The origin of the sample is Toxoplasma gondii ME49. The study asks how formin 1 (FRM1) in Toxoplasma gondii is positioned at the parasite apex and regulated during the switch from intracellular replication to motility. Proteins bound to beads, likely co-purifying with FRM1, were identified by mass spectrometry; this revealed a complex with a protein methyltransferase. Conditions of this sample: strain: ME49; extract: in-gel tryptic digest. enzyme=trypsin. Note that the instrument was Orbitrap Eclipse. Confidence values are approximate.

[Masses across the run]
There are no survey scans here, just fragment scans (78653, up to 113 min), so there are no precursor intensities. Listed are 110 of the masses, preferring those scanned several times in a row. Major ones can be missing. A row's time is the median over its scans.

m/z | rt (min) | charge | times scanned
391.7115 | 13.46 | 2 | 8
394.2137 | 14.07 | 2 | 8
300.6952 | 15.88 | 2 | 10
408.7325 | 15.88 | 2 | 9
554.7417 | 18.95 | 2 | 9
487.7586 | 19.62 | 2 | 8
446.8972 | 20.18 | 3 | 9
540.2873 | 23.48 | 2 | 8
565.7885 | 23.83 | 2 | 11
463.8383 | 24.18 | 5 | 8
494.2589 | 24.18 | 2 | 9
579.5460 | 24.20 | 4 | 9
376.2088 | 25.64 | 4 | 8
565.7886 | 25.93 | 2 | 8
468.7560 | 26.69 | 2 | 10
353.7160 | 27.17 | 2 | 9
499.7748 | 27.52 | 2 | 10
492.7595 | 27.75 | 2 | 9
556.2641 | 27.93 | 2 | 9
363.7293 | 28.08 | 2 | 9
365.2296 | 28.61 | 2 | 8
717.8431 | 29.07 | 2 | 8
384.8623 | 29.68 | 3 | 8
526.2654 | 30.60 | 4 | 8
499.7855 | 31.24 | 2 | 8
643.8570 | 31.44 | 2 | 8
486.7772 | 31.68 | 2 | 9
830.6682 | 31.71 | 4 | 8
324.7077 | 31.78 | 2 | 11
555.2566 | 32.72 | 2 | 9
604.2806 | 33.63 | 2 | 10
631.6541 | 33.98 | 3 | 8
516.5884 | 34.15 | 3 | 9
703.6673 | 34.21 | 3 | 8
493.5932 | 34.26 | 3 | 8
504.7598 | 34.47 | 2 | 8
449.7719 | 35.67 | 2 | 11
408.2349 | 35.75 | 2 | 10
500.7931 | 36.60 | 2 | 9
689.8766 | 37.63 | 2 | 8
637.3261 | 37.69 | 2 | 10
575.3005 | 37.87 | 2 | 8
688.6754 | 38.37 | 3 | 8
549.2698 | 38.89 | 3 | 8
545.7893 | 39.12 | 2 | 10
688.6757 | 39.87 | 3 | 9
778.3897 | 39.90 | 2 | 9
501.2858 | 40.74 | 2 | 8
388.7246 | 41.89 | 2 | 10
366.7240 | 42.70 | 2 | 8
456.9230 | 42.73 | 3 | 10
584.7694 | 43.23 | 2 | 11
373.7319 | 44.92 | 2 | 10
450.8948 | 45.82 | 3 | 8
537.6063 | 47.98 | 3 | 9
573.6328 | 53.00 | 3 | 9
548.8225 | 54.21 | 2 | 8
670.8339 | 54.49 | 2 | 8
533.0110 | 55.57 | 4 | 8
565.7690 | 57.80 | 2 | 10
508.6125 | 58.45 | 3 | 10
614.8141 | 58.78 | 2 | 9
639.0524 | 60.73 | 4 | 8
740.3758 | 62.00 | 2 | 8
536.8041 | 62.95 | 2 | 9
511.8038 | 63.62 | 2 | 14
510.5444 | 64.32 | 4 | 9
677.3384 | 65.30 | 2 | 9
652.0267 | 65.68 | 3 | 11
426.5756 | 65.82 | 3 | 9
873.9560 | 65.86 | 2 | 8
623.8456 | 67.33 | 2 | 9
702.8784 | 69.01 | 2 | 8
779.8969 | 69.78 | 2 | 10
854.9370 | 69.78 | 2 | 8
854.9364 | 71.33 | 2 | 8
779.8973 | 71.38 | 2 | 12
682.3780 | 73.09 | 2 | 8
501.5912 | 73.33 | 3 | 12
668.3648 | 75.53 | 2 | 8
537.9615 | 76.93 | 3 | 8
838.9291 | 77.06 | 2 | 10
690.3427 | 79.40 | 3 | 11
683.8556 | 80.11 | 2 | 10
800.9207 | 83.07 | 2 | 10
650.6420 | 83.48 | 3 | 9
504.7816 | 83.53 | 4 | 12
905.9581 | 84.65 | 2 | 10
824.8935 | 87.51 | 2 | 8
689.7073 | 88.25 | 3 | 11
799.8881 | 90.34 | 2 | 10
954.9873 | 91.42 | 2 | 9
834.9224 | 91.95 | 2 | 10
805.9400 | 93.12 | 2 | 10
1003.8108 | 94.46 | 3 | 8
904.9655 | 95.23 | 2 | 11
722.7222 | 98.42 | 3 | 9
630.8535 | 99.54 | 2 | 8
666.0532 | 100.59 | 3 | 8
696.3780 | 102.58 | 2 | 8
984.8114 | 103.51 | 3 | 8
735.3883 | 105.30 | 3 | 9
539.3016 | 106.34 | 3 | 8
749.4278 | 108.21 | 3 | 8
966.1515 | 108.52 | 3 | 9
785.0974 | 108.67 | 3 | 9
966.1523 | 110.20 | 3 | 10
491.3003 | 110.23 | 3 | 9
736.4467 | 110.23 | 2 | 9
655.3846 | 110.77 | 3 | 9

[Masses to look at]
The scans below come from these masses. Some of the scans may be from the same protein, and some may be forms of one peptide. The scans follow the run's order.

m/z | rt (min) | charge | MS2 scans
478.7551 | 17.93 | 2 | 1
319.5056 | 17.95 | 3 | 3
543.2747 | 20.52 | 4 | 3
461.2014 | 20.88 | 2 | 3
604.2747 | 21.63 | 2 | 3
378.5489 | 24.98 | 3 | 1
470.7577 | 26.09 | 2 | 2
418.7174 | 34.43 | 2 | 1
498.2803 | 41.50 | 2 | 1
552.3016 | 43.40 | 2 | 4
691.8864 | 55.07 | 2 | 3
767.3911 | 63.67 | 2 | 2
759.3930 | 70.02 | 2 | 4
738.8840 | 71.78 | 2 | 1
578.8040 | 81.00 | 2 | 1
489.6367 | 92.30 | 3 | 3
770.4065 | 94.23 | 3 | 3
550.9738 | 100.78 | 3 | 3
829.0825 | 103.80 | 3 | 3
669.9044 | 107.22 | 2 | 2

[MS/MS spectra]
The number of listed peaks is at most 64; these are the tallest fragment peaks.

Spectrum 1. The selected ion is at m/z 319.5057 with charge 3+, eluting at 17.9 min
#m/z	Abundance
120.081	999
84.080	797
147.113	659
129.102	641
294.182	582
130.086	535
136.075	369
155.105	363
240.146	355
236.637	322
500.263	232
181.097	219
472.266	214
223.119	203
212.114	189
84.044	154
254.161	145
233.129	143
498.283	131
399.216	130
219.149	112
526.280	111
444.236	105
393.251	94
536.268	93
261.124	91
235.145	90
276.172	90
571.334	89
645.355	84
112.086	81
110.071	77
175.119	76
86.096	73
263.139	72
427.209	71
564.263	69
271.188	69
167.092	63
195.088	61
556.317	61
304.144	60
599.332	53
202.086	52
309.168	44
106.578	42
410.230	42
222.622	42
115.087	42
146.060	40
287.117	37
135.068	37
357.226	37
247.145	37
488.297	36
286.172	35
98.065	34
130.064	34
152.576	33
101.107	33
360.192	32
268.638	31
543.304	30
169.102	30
Sequence: M[+15.9949]RPYVFK (99%)
From: Small ribosomal subunit protein uS2 (Q8MPF7)
Identified fragments: {"120.08": "imm(F)", "84.08": "imm(K-NH3)", "147.11": "y1", "129.10": "y1-H2O", "294.18": "y2", "130.09": "y1-NH3", "136.08": "imm(Y)", "240.15": "b2-CH4SO", "500.26": "b4-CH4SO", "393.25": "y3", "536.27": "a4", "276.17": "y2-H2O", "112.09": "imm(R-NH3)", "564.26": "b4", "556.32": "y4", "304.14": "b2", "599.33": "b5-CH4SO", "287.12": "b2-NH3", "152.58": "b2++", "101.11": "imm(K)", "360.19": "internal-PYV"}

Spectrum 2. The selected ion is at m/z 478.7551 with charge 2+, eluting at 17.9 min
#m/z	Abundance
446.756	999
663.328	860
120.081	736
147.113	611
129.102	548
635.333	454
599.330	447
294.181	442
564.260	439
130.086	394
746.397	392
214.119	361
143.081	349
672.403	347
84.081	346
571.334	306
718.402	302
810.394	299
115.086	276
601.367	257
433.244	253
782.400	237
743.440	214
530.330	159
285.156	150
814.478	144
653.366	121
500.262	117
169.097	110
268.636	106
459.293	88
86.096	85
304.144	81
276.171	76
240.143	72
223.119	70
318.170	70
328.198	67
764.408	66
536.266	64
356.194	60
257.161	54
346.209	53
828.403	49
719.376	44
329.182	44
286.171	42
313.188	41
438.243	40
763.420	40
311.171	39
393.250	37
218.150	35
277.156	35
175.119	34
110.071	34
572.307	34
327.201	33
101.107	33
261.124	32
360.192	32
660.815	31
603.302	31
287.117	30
Same neutral mass as scan 1, at another charge and at about the same time. Recurring here: that scan's b2, b4, y1, y2 and y3.
Sequence: M[+15.9949]RPYVFK (99%)
From: Small ribosomal subunit protein uS2 (Q8MPF7)
Identified fragments: {"446.76": "parent-CH4SO++", "663.33": "b5", "120.08": "imm(F)", "147.11": "y1", "129.10": "y1-H2O", "635.33": "a5", "599.33": "b5-CH4SO", "294.18": "y2", "564.26": "b4", "130.09": "y1-NH3", "746.40": "b6-CH4SO", "84.08": "imm(K-NH3)", "810.39": "b6", "782.40": "a6", "653.37": "y5", "500.26": "b4-CH4SO", "304.14": "b2", "276.17": "y2-H2O", "536.27": "a4", "393.25": "y3", "277.16": "y2-NH3", "101.11": "imm(K)", "360.19": "internal-PYV", "287.12": "b2-NH3"}

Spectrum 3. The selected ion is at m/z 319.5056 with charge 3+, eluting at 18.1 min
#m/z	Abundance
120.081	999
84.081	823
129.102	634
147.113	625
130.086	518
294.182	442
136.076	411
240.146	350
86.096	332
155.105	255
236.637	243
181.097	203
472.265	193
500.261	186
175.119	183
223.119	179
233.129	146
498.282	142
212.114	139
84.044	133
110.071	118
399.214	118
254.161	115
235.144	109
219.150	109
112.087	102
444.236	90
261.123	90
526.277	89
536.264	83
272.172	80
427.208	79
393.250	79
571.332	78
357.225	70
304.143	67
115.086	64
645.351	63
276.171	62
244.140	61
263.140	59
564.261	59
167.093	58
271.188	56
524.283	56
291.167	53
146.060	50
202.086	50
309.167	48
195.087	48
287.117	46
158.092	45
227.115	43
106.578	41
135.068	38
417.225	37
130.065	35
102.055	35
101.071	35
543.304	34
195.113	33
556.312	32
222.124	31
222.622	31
The same precursor as scan 1 and at about the same time. The peaks in common include that scan's b2, b4, y1, y2, y3 and y4.
Sequence: M[+15.9949]RPYVFK (99%)
From: Small ribosomal subunit protein uS2 (Q8MPF7)
Identified fragments: {"120.08": "imm(F)", "84.08": "imm(K-NH3)", "129.10": "y1-H2O", "147.11": "y1", "130.09": "y1-NH3", "294.18": "y2", "136.08": "imm(Y)", "240.15": "b2-CH4SO", "500.26": "b4-CH4SO", "112.09": "imm(R-NH3)", "536.26": "a4", "393.25": "y3", "304.14": "b2", "276.17": "y2-H2O", "564.26": "b4", "287.12": "b2-NH3", "417.23": "internal-RPY", "556.31": "y4"}

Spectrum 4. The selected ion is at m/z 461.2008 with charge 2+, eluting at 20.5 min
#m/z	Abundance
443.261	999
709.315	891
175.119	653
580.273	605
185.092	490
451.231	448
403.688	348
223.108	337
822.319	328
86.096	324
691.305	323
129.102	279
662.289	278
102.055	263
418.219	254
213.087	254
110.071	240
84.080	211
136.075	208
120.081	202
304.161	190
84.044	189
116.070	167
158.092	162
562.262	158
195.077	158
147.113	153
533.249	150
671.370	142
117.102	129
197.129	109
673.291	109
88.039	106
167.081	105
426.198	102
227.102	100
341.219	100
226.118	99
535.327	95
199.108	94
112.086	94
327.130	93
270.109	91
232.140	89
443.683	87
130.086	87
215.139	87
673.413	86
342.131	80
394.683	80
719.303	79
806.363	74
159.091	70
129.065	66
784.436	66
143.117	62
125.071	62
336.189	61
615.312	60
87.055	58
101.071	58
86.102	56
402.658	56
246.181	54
Sequence: DPEEFER (99%)
From: Small ribosomal subunit protein uS2 (Q8MPF7)
Identified fragments: {"709.32": "y5", "175.12": "y1", "580.27": "y4", "185.09": "a2", "451.23": "y3", "403.69": "y6++", "691.31": "y5-H2O", "102.06": "imm(E)", "213.09": "b2", "120.08": "imm(F)", "304.16": "y2", "84.04": "imm(E-H2O)", "158.09": "y1-NH3", "562.26": "y4-H2O", "195.08": "b2-H2O", "88.04": "a1", "227.10": "internal-PE", "199.11": "internal-PE-CO", "112.09": "imm(R-NH3)", "342.13": "b3", "394.68": "y6-H2O++", "806.36": "y6"}

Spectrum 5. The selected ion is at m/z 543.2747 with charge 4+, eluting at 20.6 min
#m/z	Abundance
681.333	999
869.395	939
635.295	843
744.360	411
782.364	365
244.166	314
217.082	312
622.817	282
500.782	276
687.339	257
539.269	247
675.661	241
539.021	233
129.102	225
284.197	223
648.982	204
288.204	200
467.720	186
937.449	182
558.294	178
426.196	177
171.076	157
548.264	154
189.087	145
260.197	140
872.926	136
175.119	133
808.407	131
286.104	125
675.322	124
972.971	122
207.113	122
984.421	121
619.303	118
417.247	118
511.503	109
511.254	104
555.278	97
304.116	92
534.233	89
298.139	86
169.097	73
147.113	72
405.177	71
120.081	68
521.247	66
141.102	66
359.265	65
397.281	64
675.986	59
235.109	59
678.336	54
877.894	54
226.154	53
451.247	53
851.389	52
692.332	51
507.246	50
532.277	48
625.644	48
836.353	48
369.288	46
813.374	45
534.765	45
Sequence: KPAEEKNEEDVNRVDELR (99%)
From: 26S proteasome regulatory subunit 4 homolog (TGME49_267080, S8G794)
Identified fragments: {"681.33": "y17+++", "744.36": "y12++", "622.82": "y10++", "500.78": "y8++", "687.34": "y11++", "539.27": "y13+++", "539.02": "parent-NH3++++", "648.98": "y16+++", "288.20": "y2", "937.45": "y15++", "558.29": "y9++", "872.93": "y14++", "175.12": "y1", "808.41": "y13++", "972.97": "y16++", "417.25": "y3", "511.50": "y17++++ M+1", "511.25": "y17++++", "555.28": "b5", "298.14": "internal-PAE", "169.10": "internal-PA", "141.10": "internal-PA-CO", "678.34": "y11-H2O++", "226.15": "b2", "451.25": "y7++", "532.28": "y4"}

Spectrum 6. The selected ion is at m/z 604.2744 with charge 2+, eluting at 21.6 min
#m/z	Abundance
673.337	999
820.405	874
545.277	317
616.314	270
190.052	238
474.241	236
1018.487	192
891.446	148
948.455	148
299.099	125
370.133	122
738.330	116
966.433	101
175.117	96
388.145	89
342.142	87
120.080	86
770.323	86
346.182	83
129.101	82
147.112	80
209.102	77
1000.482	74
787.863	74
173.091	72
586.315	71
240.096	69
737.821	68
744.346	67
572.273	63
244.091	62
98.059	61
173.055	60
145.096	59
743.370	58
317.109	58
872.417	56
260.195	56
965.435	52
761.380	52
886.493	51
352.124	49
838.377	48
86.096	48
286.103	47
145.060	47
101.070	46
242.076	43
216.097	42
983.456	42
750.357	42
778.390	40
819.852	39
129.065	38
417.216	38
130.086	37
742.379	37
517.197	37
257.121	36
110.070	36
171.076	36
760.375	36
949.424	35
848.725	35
Sequence: DGSGAFGAAGAGGGR (99%)
From: SANT domain-containing protein (TGME49_237520, S8GDT4)
Identified fragments: {"673.34": "y9", "820.41": "y10", "545.28": "y7", "616.31": "y8", "474.24": "y6", "891.45": "y11", "948.46": "y12", "299.10": "b4-H2O", "370.13": "b5-H2O", "175.12": "y1", "388.15": "b5", "120.08": "imm(F)", "346.18": "y4", "173.06": "b2", "317.11": "b4", "145.06": "a2", "101.07": "internal-GA-CO", "242.08": "b3-H2O", "216.10": "internal-SGA", "129.07": "internal-GA", "417.22": "y5", "517.20": "b6-H2O", "257.12": "internal-GAAG"}

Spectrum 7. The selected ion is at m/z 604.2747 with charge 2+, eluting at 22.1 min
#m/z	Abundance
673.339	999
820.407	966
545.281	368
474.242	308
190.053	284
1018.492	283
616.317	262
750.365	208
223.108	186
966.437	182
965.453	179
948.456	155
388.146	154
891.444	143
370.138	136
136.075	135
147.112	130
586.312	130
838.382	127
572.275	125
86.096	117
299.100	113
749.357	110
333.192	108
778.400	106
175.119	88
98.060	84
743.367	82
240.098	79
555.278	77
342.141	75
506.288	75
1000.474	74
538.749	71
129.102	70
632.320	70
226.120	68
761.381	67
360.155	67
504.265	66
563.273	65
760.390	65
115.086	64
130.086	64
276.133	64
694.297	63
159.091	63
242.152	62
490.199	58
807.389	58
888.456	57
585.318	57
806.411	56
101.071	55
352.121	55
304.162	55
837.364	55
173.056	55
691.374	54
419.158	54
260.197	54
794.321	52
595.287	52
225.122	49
The same precursor as scan 6 and at about the same time. The peaks in common include scan 6's b5, y1, y6, y7, y8, y9, y10 and y11.
Sequence: DGSGAFGAAGAGGGR (99%)
From: SANT domain-containing protein (TGME49_237520, S8GDT4)
Identified fragments: {"673.34": "y9", "820.41": "y10", "545.28": "y7", "474.24": "y6", "616.32": "y8", "388.15": "b5", "891.44": "y11", "370.14": "b5-H2O", "299.10": "b4-H2O", "175.12": "y1", "276.13": "internal-GAF", "173.06": "b2"}

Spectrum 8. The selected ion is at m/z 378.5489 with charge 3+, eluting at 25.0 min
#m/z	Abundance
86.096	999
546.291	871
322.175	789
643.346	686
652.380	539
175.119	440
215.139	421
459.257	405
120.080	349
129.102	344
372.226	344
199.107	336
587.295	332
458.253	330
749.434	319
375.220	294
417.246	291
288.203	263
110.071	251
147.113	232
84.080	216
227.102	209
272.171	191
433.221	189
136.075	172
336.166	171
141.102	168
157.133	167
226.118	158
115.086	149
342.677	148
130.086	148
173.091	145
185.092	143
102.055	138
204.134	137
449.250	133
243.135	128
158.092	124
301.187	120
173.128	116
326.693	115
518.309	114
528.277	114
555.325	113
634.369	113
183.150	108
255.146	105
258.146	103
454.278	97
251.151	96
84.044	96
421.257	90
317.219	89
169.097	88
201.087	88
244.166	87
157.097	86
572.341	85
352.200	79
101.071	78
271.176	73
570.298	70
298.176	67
Sequence: LEAAPPTHIGK (99%)
From: 26S proteasome regulatory subunit 4 homolog (TGME49_267080, S8G794)
Identified fragments: {"86.10": "imm(L/I)", "652.38": "y6", "215.14": "a2", "129.10": "y1-H2O", "749.43": "y7", "375.22": "y7++", "110.07": "imm(H)", "147.11": "y1", "84.08": "imm(K-NH3)", "433.22": "internal-PPTH", "336.17": "internal-PTH", "130.09": "y1-NH3", "102.06": "imm(E)", "204.13": "y2", "449.25": "internal-PTHI", "243.14": "b2", "326.69": "y6++", "555.33": "y5", "634.37": "y6-H2O", "454.28": "y4", "84.04": "imm(E-H2O)", "317.22": "y3", "352.20": "internal-THI"}

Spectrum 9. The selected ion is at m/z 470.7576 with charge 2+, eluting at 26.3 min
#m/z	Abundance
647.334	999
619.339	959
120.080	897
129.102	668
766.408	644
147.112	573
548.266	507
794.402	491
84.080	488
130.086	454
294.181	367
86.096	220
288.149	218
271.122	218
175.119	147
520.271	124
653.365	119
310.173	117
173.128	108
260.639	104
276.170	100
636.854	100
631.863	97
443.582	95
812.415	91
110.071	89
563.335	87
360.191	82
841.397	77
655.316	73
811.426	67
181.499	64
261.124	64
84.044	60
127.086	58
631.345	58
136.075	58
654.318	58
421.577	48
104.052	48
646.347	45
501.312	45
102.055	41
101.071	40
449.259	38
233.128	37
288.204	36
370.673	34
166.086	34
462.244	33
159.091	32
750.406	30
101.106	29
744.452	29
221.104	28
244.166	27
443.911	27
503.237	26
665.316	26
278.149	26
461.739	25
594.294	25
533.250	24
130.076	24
Against scan 3, this peptide measures about 15.99 Da lighter. Shared peaks include scan 3's y1 and y2. Shifted by that mass: scan 3's b2 to 288.15, b4 to 548.27.
Sequence: MRPYVFK (95%)
From: Small ribosomal subunit protein uS2 (Q8MPF7)
Identified fragments: {"647.33": "b5", "619.34": "a5", "120.08": "imm(F)", "129.10": "y1-H2O", "766.41": "a6", "147.11": "y1", "548.27": "b4", "794.40": "b6", "84.08": "imm(K-NH3)", "130.09": "y1-NH3", "294.18": "y2", "288.15": "b2", "271.12": "b2-NH3", "520.27": "a4", "653.37": "y5", "276.17": "y2-H2O", "360.19": "internal-PYV", "261.12": "internal-PY", "136.08": "imm(Y)", "104.05": "imm(M)", "233.13": "internal-PY-CO", "462.24": "parent-NH3++", "101.11": "imm(K)"}

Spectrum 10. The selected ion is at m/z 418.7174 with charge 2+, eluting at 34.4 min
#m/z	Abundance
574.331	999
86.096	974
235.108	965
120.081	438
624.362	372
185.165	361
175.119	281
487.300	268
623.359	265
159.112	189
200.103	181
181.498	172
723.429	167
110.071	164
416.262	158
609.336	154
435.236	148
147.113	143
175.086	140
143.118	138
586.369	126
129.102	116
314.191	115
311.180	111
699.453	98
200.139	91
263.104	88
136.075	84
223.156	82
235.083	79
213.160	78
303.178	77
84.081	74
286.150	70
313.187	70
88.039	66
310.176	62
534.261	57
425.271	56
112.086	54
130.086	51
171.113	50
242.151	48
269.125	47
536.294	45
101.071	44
Sequence: DFSALQR (99%)
From: SANT domain-containing protein (TGME49_237520, S8GDT4)
Identified fragments: {"574.33": "y5", "86.10": "imm(L/I)", "235.11": "a2", "120.08": "imm(F)", "175.12": "y1", "487.30": "y4", "416.26": "y3", "263.10": "b2", "303.18": "y2", "286.15": "y2-NH3", "313.19": "internal-ALQ", "88.04": "a1", "534.26": "b5", "112.09": "imm(R-NH3)", "242.15": "internal-LQ", "101.07": "imm(Q)"}

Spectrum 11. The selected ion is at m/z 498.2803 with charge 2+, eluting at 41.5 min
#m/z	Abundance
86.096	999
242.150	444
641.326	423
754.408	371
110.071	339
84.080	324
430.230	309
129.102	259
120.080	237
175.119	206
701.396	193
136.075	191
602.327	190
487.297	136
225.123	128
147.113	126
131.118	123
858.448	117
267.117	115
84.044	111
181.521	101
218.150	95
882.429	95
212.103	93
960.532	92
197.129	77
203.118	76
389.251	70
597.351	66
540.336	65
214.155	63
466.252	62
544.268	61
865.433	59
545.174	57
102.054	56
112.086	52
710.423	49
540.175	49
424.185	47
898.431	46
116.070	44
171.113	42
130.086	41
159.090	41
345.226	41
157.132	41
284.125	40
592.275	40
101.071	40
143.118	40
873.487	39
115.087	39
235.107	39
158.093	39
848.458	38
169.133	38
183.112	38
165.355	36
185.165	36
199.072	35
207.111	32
Sequence: IQLPNPDAK (99%)
From: 26S proteasome regulatory subunit 4 homolog (TGME49_267080, S8G794)
Identified fragments: {"86.10": "imm(L/I)", "242.15": "b2", "641.33": "y6", "754.41": "y7", "84.08": "imm(K-NH3)", "430.23": "y4", "129.10": "y1-H2O", "225.12": "b2-NH3", "147.11": "y1", "84.04": "imm(Q-NH3)", "218.15": "y2", "212.10": "internal-PN", "214.16": "a2", "544.27": "y5", "865.43": "y8-NH3", "424.19": "internal-PNPD", "130.09": "y1-NH3", "284.13": "internal-PDA", "101.07": "imm(Q)"}

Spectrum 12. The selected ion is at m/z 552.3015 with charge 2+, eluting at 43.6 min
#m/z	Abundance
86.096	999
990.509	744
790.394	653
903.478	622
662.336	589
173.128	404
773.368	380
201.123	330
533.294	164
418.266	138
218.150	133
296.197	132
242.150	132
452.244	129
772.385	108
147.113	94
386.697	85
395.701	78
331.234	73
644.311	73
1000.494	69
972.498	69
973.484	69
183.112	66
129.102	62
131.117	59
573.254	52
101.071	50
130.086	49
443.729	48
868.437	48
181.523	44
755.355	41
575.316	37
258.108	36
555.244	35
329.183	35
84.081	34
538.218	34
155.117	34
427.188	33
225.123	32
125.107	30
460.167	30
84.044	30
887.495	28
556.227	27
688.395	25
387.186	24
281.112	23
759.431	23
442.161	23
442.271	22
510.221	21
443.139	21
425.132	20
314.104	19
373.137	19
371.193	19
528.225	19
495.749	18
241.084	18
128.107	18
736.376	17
Sequence: LSLQEDSIAK (99%)
From: Small ribosomal subunit protein uS2 (Q8MPF7)
Identified fragments: {"86.10": "imm(L/I)", "990.51": "y9", "790.39": "y7", "903.48": "y8", "662.34": "y6", "173.13": "a2", "773.37": "b7", "201.12": "b2", "533.29": "y5", "418.27": "y4", "218.15": "y2", "296.20": "b3-H2O", "242.15": "internal-LQ", "452.24": "y8++", "772.39": "y7-H2O", "147.11": "y1", "386.70": "y7-H2O++", "395.70": "y7++", "331.23": "y3", "972.50": "y9-H2O", "973.48": "y9-NH3", "183.11": "b2-H2O", "129.10": "y1-H2O", "101.07": "imm(Q)", "130.09": "y1-NH3", "443.73": "y8-NH3++", "868.44": "b8-H2O", "755.36": "b7-H2O", "258.11": "internal-QE", "329.18": "internal-SLQ", "84.08": "imm(K-NH3)", "460.17": "internal-QEDS", "84.04": "imm(E-H2O)", "387.19": "y7-NH3++", "442.27": "b4", "373.14": "internal-QED", "371.19": "internal-LQE"}

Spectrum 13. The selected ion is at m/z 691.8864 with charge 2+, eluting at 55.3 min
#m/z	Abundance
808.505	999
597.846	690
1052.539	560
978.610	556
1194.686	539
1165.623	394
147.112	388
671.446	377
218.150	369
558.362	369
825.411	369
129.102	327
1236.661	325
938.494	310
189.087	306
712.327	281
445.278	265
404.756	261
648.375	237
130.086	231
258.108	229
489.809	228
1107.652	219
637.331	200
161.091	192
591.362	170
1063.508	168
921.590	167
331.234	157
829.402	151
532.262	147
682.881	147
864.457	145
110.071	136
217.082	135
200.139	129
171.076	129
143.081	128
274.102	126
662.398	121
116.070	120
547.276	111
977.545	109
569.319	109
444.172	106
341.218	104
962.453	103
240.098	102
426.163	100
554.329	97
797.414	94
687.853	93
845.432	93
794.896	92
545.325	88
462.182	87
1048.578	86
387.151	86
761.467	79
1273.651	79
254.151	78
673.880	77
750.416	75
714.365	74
Sequence: STSEGIHLINLAK (99%)
From: Small ribosomal subunit protein uS2 (Q8MPF7)
Identified fragments: {"808.51": "y7", "597.85": "y11++", "1052.54": "b10", "978.61": "y9", "1194.69": "y11", "1165.62": "b11", "147.11": "y1", "671.45": "y6", "218.15": "y2", "558.36": "y5", "825.41": "b8", "129.10": "y1-H2O", "1236.66": "b12", "938.49": "b9", "189.09": "b2", "712.33": "b7", "445.28": "y4", "404.76": "y7++", "648.38": "y12++", "130.09": "y1-NH3", "258.11": "b3-H2O", "489.81": "y9++", "1107.65": "y10", "161.09": "a2", "921.59": "y8", "331.23": "y3", "682.88": "parent-H2O++", "110.07": "imm(H)", "217.08": "internal-SE", "200.14": "y2-H2O", "171.08": "b2-H2O", "274.10": "internal-SEG", "444.17": "b5-H2O", "341.22": "internal-LIN", "554.33": "y10++", "797.41": "a8", "545.33": "y10-H2O++", "462.18": "b5", "387.15": "b4-H2O"}

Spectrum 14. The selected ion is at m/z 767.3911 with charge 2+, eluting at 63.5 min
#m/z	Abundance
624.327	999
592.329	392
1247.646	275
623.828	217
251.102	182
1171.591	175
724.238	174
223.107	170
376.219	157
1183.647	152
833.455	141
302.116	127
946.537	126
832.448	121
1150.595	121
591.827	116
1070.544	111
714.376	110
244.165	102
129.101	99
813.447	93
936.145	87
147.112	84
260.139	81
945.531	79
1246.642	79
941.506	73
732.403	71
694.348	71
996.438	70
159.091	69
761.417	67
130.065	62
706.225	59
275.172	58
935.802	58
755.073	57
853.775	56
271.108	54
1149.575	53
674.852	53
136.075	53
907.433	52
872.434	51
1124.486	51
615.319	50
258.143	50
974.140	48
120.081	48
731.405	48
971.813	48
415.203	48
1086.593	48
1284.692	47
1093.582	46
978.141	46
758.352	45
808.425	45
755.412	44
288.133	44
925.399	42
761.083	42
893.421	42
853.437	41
Sequence: WTPGM[+15.9949]LTNQITQK (99%)
From: Small ribosomal subunit protein uS2 (Q8MPF7)
Identified fragments: {"623.83": "y11++", "376.22": "y3", "832.45": "y7", "591.83": "y11-CH4SO++", "714.38": "y6-NH3", "129.10": "y1-H2O", "147.11": "y1", "260.14": "a2", "945.53": "y8", "1246.64": "y11", "159.09": "imm(W)", "275.17": "y2", "1149.58": "y10", "615.32": "y11-NH3++", "258.14": "y2-NH3", "731.41": "y6", "288.13": "b2"}

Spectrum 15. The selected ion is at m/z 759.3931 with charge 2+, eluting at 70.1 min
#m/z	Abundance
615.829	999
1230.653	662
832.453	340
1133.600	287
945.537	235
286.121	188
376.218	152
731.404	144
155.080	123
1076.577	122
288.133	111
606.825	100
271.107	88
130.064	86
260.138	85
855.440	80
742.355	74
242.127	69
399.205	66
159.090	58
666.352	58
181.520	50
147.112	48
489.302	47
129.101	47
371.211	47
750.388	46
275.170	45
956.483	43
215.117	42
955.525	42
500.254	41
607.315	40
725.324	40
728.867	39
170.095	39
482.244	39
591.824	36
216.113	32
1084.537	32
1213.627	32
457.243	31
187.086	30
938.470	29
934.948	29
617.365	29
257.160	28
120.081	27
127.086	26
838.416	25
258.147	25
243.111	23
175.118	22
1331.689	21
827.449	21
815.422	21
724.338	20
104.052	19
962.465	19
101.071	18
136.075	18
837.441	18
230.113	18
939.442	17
Against scan 14, this peptide measures about 16.00 Da lighter. Shared peaks include scan 14's b2, y1, y2, y3, y6, y7 and y8. Shifted by that mass, divided by the ion's charge: scan 14's y10 to 1133.60, y11 to 1230.65, y11++ to 615.83.
Sequence: WTPGMLTNQITQK (99%)
From: Small ribosomal subunit protein uS2 (Q8MPF7)
Identified fragments: {"615.83": "y11++", "1230.65": "y11", "832.45": "y7", "1133.60": "y10", "945.54": "y8", "286.12": "internal-PGM", "376.22": "y3", "731.40": "y6", "155.08": "internal-PG", "1076.58": "y9", "288.13": "b2", "606.83": "y11-H2O++", "260.14": "a2", "399.21": "internal-PGML", "159.09": "imm(W)", "666.35": "y12++", "147.11": "y1", "489.30": "y4", "129.10": "y1-H2O", "750.39": "parent-H2O++", "275.17": "y2", "500.25": "internal-PGMLT", "607.32": "y11-NH3++", "1213.63": "y11-NH3", "457.24": "internal-LTNQ", "617.37": "y5", "257.16": "y2-H2O", "127.09": "internal-PG-CO", "258.15": "y2-NH3", "1331.69": "y12", "815.42": "y7-NH3", "104.05": "imm(M)", "101.07": "imm(Q)", "230.11": "internal-TQ"}

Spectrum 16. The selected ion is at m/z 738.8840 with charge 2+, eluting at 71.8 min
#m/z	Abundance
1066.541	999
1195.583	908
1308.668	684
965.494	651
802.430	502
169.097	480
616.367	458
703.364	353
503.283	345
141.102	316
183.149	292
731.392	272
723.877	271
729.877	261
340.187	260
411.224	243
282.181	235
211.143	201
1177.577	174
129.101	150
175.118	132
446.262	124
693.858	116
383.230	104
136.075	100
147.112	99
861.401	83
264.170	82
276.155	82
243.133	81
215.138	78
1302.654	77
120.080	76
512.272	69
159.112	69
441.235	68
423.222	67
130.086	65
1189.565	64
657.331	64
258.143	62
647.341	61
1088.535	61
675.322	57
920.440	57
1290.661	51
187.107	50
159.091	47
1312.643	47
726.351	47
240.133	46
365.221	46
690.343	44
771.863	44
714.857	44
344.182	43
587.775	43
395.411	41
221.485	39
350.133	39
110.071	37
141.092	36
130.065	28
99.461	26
Sequence: APLETYADIGGLEK (99%)
From: 26S proteasome regulatory subunit 4 homolog (TGME49_267080, S8G794)
Identified fragments: {"1066.54": "y10", "1195.58": "y11", "1308.67": "y12", "965.49": "y9", "802.43": "y8", "169.10": "b2", "616.37": "y6", "703.36": "y13++", "503.28": "y5", "141.10": "a2", "183.15": "internal-PL-CO", "731.39": "y7", "729.88": "parent-H2O++", "340.19": "internal-PLE", "411.22": "b4", "282.18": "b3", "211.14": "internal-PL", "1177.58": "y11-H2O", "129.10": "y1-H2O", "446.26": "y4", "383.23": "a4", "136.08": "imm(Y)", "147.11": "y1", "861.40": "b8", "264.17": "b3-H2O", "276.16": "y2", "243.13": "internal-LE", "215.14": "internal-LE-CO", "512.27": "b5", "441.24": "internal-PLET", "130.09": "y1-NH3", "657.33": "b6-H2O", "258.14": "y2-H2O", "1088.54": "b11", "1290.66": "y12-H2O", "1312.64": "b13-H2O", "344.18": "internal-LET", "350.13": "internal-YAD"}

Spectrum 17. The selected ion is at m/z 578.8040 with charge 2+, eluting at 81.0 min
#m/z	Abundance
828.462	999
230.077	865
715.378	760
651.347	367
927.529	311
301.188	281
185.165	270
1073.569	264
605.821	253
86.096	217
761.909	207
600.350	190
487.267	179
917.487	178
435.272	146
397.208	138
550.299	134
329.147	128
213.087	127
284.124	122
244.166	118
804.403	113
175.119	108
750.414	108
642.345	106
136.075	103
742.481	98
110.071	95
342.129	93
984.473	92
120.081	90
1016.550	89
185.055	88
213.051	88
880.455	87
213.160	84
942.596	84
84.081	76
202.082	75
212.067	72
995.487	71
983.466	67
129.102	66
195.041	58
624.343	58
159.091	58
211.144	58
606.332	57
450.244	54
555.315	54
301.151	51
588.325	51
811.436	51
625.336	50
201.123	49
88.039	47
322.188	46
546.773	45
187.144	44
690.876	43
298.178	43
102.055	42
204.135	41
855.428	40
Sequence: DNVIDLWGPK (99%)
From: SANT domain-containing protein (TGME49_237520, S8GDT4)
Identified fragments: {"828.46": "y7", "230.08": "b2", "715.38": "y6", "927.53": "y8", "301.19": "y3", "185.17": "internal-VI-CO", "86.10": "imm(L/I)", "600.35": "y5", "487.27": "y4", "329.15": "b3", "244.17": "y2", "213.05": "b2-NH3", "213.16": "internal-VI", "84.08": "imm(K-NH3)", "202.08": "a2", "212.07": "b2-H2O", "129.10": "y1-H2O", "159.09": "imm(W)", "301.15": "a3", "811.44": "y7-NH3", "88.04": "a1"}
Probably co-isolated: KSEPLSPDEVTDLFR, 3+, precursor 578.30. Ions: y1 175.12, y2 322.19, y3 435.27, y4 550.30, b5 555.32, b6 642.35, y5 651.35, y6 750.41, b9 983.47

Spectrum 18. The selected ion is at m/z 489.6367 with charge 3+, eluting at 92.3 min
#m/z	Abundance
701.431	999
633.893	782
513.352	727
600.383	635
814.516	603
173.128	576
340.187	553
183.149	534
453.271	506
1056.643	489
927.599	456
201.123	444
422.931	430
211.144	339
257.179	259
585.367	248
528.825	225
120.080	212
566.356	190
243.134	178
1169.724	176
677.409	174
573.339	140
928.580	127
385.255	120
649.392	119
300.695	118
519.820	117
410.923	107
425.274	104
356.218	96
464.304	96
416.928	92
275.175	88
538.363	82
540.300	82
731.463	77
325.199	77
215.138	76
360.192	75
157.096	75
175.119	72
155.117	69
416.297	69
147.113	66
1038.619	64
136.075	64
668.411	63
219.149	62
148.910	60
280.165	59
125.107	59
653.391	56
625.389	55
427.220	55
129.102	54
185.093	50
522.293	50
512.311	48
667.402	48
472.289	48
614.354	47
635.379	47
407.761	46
Sequence: LSPLELLTSPLRK (99%)
From: SANT domain-containing protein (TGME49_237520, S8GDT4)
Identified fragments: {"701.43": "y6", "633.89": "y11++", "513.35": "y4", "600.38": "y5", "814.52": "y7", "173.13": "a2", "340.19": "internal-PLE", "183.15": "internal-PL-CO", "453.27": "internal-PLEL", "1056.64": "y9", "927.60": "y8", "201.12": "b2", "422.93": "y11+++", "211.14": "internal-PL", "257.18": "y4++", "585.37": "y10++", "528.83": "y9++", "566.36": "internal-PLELL", "243.13": "internal-LE", "1169.72": "y10", "677.41": "y12++", "300.70": "y5++", "519.82": "y9-H2O++", "356.22": "internal-LEL", "464.30": "y8++", "540.30": "b5", "215.14": "internal-LT", "157.10": "internal-SP-CO", "416.30": "y3", "147.11": "y1", "280.17": "b3-H2O", "653.39": "b6", "625.39": "a6", "427.22": "internal-SPLE", "129.10": "y1-H2O", "185.09": "internal-SP", "522.29": "b5-H2O", "512.31": "a5", "667.40": "internal-PLELLT", "635.38": "b6-H2O", "407.76": "y7++"}

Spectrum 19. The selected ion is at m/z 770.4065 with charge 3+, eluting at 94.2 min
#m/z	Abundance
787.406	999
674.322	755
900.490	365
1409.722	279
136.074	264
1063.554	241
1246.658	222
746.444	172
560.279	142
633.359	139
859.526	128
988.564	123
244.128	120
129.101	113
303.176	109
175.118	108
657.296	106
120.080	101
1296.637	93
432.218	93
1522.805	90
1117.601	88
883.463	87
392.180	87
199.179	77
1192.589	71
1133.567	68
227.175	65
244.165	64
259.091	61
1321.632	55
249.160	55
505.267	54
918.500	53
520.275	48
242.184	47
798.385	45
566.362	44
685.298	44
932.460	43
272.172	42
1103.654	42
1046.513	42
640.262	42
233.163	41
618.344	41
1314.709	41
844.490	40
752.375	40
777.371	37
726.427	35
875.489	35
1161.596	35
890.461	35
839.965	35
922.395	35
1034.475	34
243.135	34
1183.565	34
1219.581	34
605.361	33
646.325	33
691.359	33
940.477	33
Sequence: IKDYLLLEEEYILNQEQR (99%)
From: 26S proteasome regulatory subunit 4 homolog (TGME49_267080, S8G794)
Identified fragments: {"787.41": "y6", "674.32": "y5", "900.49": "y7", "1409.72": "b11", "136.07": "imm(Y)", "1063.55": "y8", "1246.66": "b10", "746.44": "b6", "560.28": "y4", "633.36": "b5", "859.53": "b7", "988.56": "b8", "244.13": "internal-KD", "303.18": "y2", "175.12": "y1", "657.30": "y5-NH3", "432.22": "y3", "1522.81": "b12", "1117.60": "b9", "883.46": "y7-NH3", "392.18": "internal-DYL", "199.18": "internal-LL-CO", "1192.59": "y9", "227.18": "internal-LL", "259.09": "internal-EE", "1321.63": "y10", "505.27": "internal-DYLL", "520.28": "b4", "242.18": "b2", "1046.51": "y8-NH3", "243.14": "internal-LE", "605.36": "a5"}

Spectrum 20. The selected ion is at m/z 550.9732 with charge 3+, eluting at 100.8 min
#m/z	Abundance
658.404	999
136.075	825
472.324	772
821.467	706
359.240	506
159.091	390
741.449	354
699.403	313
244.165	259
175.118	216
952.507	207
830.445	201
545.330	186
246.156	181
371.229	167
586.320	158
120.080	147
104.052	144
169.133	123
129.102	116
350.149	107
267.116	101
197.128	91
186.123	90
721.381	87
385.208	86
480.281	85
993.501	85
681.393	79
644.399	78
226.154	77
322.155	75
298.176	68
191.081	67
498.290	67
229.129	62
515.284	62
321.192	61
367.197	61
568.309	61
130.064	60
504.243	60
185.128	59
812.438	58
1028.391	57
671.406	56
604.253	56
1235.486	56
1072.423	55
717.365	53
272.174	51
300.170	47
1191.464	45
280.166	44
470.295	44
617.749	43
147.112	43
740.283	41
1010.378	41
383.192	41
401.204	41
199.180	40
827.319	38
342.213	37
Sequence: GKESIALMYWLLAR (99%)
From: Small ribosomal subunit protein uS2 (Q8MPF7)
Identified fragments: {"658.40": "y5", "136.08": "imm(Y)", "472.32": "y4", "821.47": "y6", "359.24": "y3", "159.09": "imm(W)", "699.40": "b7", "175.12": "y1", "952.51": "y7", "830.45": "b8", "246.16": "y2", "586.32": "b6", "104.05": "imm(M)", "350.15": "internal-YW", "186.12": "b2", "993.50": "b9", "681.39": "b7-H2O", "322.16": "internal-YW-CO", "229.13": "y2-NH3", "515.28": "b5", "321.19": "y5-NH3++", "568.31": "b6-H2O", "185.13": "internal-IA", "812.44": "b8-H2O", "671.41": "a7", "272.17": "internal-WL-CO", "300.17": "internal-WL", "401.20": "internal-ESIA", "342.21": "y3-NH3"}

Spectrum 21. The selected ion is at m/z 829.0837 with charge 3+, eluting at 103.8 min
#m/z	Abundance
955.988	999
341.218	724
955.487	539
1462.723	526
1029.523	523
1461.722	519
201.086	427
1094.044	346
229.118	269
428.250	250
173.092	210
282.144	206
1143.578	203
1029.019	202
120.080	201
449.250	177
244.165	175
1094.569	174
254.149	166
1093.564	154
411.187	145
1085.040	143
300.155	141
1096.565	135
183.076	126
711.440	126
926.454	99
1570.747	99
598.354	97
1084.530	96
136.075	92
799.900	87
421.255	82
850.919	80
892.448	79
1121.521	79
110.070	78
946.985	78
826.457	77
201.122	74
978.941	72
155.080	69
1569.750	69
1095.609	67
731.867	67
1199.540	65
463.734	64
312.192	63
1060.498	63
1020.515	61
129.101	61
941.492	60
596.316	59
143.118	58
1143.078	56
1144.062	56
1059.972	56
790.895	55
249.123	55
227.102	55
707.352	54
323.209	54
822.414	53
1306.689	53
Sequence: EAVEFPLTHPEFFDDIGISPPK (99%)
From: 26S proteasome regulatory subunit 4 homolog (TGME49_267080, S8G794)
Identified fragments: {"955.99": "y17++ M+1", "341.22": "y3", "955.49": "y17++", "1462.72": "y13 M+1", "1461.72": "y13", "201.09": "b2", "229.12": "internal-VE", "428.25": "y4", "173.09": "a2", "282.14": "b3-H2O", "1029.02": "y18++", "120.08": "imm(F)", "449.25": "internal-PLTH", "244.17": "y2", "411.19": "b4-H2O", "1085.04": "y19-NH3++", "300.16": "b3", "183.08": "b2-H2O", "711.44": "y7", "598.35": "y6", "1084.53": "y19-H2O++", "799.90": "y14++", "110.07": "imm(H)", "826.46": "y8", "201.12": "internal-IS", "312.19": "internal-PLT", "1020.52": "y18-NH3++", "129.10": "y1-H2O", "941.49": "y9", "1143.08": "y20++", "790.90": "y14-H2O++", "227.10": "internal-PE", "323.21": "y3-H2O"}

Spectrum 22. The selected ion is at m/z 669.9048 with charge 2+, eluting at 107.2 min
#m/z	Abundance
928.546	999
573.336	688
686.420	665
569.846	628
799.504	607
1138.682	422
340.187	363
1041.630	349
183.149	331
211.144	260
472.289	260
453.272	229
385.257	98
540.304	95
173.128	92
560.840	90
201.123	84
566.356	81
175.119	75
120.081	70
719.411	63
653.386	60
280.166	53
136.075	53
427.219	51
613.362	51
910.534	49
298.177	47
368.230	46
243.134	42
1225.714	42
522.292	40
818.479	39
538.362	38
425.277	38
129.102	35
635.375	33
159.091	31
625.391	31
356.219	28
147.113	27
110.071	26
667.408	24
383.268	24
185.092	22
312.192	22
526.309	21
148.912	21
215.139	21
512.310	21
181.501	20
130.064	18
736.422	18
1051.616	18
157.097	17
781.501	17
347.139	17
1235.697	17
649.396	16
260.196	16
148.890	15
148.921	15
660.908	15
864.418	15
Compared with scan 18, this peptide measures about 128.09 Da lighter. Recurring here: that scan's b2, b5 and b6. Moved by the same mass: scan 18's y4 to 385.26 (y3 here), y5 to 472.29 (y4 here), y6 to 573.34 (y5 here), y7 to 686.42 (y6 here), y8 to 799.50 (y7 here).
Sequence: LSPLELLTSPLR (99%)
From: SANT domain-containing protein (TGME49_237520, S8GDT4)
Identified fragments: {"928.55": "y8", "573.34": "y5", "686.42": "y6", "569.85": "y10++", "799.50": "y7", "1138.68": "y10", "340.19": "internal-PLE", "1041.63": "y9", "183.15": "internal-PL-CO", "211.14": "internal-PL", "472.29": "y4", "453.27": "internal-PLEL", "385.26": "y3", "540.30": "b5", "173.13": "a2", "560.84": "y10-H2O++", "201.12": "b2", "566.36": "internal-PLELL", "175.12": "y1", "653.39": "b6", "280.17": "b3-H2O", "427.22": "internal-SPLE", "613.36": "y11++", "910.53": "y8-H2O", "298.18": "b3", "368.23": "y3-NH3", "243.13": "internal-LE", "1225.71": "y11", "522.29": "b5-H2O", "635.38": "b6-H2O", "625.39": "a6", "356.22": "internal-LEL", "667.41": "internal-PLELLT", "185.09": "internal-SP", "215.14": "internal-LT", "512.31": "y9-H2O++", "1051.62": "b10", "157.10": "internal-SP-CO", "781.50": "y7-H2O"}

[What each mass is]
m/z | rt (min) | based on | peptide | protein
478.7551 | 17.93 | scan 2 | M[+15.9949]RPYVFK | Small ribosomal subunit protein uS2 (Q8MPF7)
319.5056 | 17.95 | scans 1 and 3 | M[+15.9949]RPYVFK | Small ribosomal subunit protein uS2 (Q8MPF7)
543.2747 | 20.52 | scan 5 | KPAEEKNEEDVNRVDELR | 26S proteasome regulatory subunit 4 homolog (S8G794)
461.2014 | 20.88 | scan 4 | DPEEFER | Small ribosomal subunit protein uS2 (Q8MPF7)
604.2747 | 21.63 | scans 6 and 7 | DGSGAFGAAGAGGGR | SANT domain-containing protein (S8GDT4)
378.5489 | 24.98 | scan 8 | LEAAPPTHIGK | 26S proteasome regulatory subunit 4 homolog (S8G794)
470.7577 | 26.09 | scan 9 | MRPYVFK | Small ribosomal subunit protein uS2 (Q8MPF7)
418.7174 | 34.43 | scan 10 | DFSALQR | SANT domain-containing protein (S8GDT4)
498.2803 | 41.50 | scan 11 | IQLPNPDAK | 26S proteasome regulatory subunit 4 homolog (S8G794)
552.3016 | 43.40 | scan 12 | LSLQEDSIAK | Small ribosomal subunit protein uS2 (Q8MPF7)
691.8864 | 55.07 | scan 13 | STSEGIHLINLAK | Small ribosomal subunit protein uS2 (Q8MPF7)
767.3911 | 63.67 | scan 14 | WTPGM[+15.9949]LTNQITQK | Small ribosomal subunit protein uS2 (Q8MPF7)
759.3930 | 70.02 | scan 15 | WTPGMLTNQITQK | Small ribosomal subunit protein uS2 (Q8MPF7)
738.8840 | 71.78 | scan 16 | APLETYADIGGLEK | 26S proteasome regulatory subunit 4 homolog (S8G794)
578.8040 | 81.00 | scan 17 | DNVIDLWGPK | SANT domain-containing protein (S8GDT4)
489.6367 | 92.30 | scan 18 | LSPLELLTSPLRK | SANT domain-containing protein (S8GDT4)
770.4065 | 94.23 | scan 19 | IKDYLLLEEEYILNQEQR | 26S proteasome regulatory subunit 4 homolog (S8G794)
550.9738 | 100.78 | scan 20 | GKESIALMYWLLAR | Small ribosomal subunit protein uS2 (Q8MPF7)
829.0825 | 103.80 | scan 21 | EAVEFPLTHPEFFDDIGISPPK | 26S proteasome regulatory subunit 4 homolog (S8G794)
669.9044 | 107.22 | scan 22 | LSPLELLTSPLR | SANT domain-containing protein (S8GDT4)

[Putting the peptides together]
- Scans 1, 2, 3, 4, 9, 12, 13, 14, 15 and 20: 6 peptides of Small ribosomal subunit protein uS2 (Q8MPF7). These scans cover residues 9-18, 35-54, 104-116, 168-181 and 208-214 of its 287 residues.
- Scans 5, 8, 11, 16, 19 and 21: 6 peptides of 26S proteasome regulatory subunit 4 homolog (TGME49_267080, S8G794). These scans cover residues 26-36, 69-104, 180-193, 200-221 and 352-360 of its 441 residues.
- Scans 6, 7, 10, 17, 18 and 22: 5 peptides of SANT domain-containing protein (TGME49_237520, S8GDT4). These scans cover residues 1014-1028, 1062-1084 and 1099-1105 of its 1147 residues.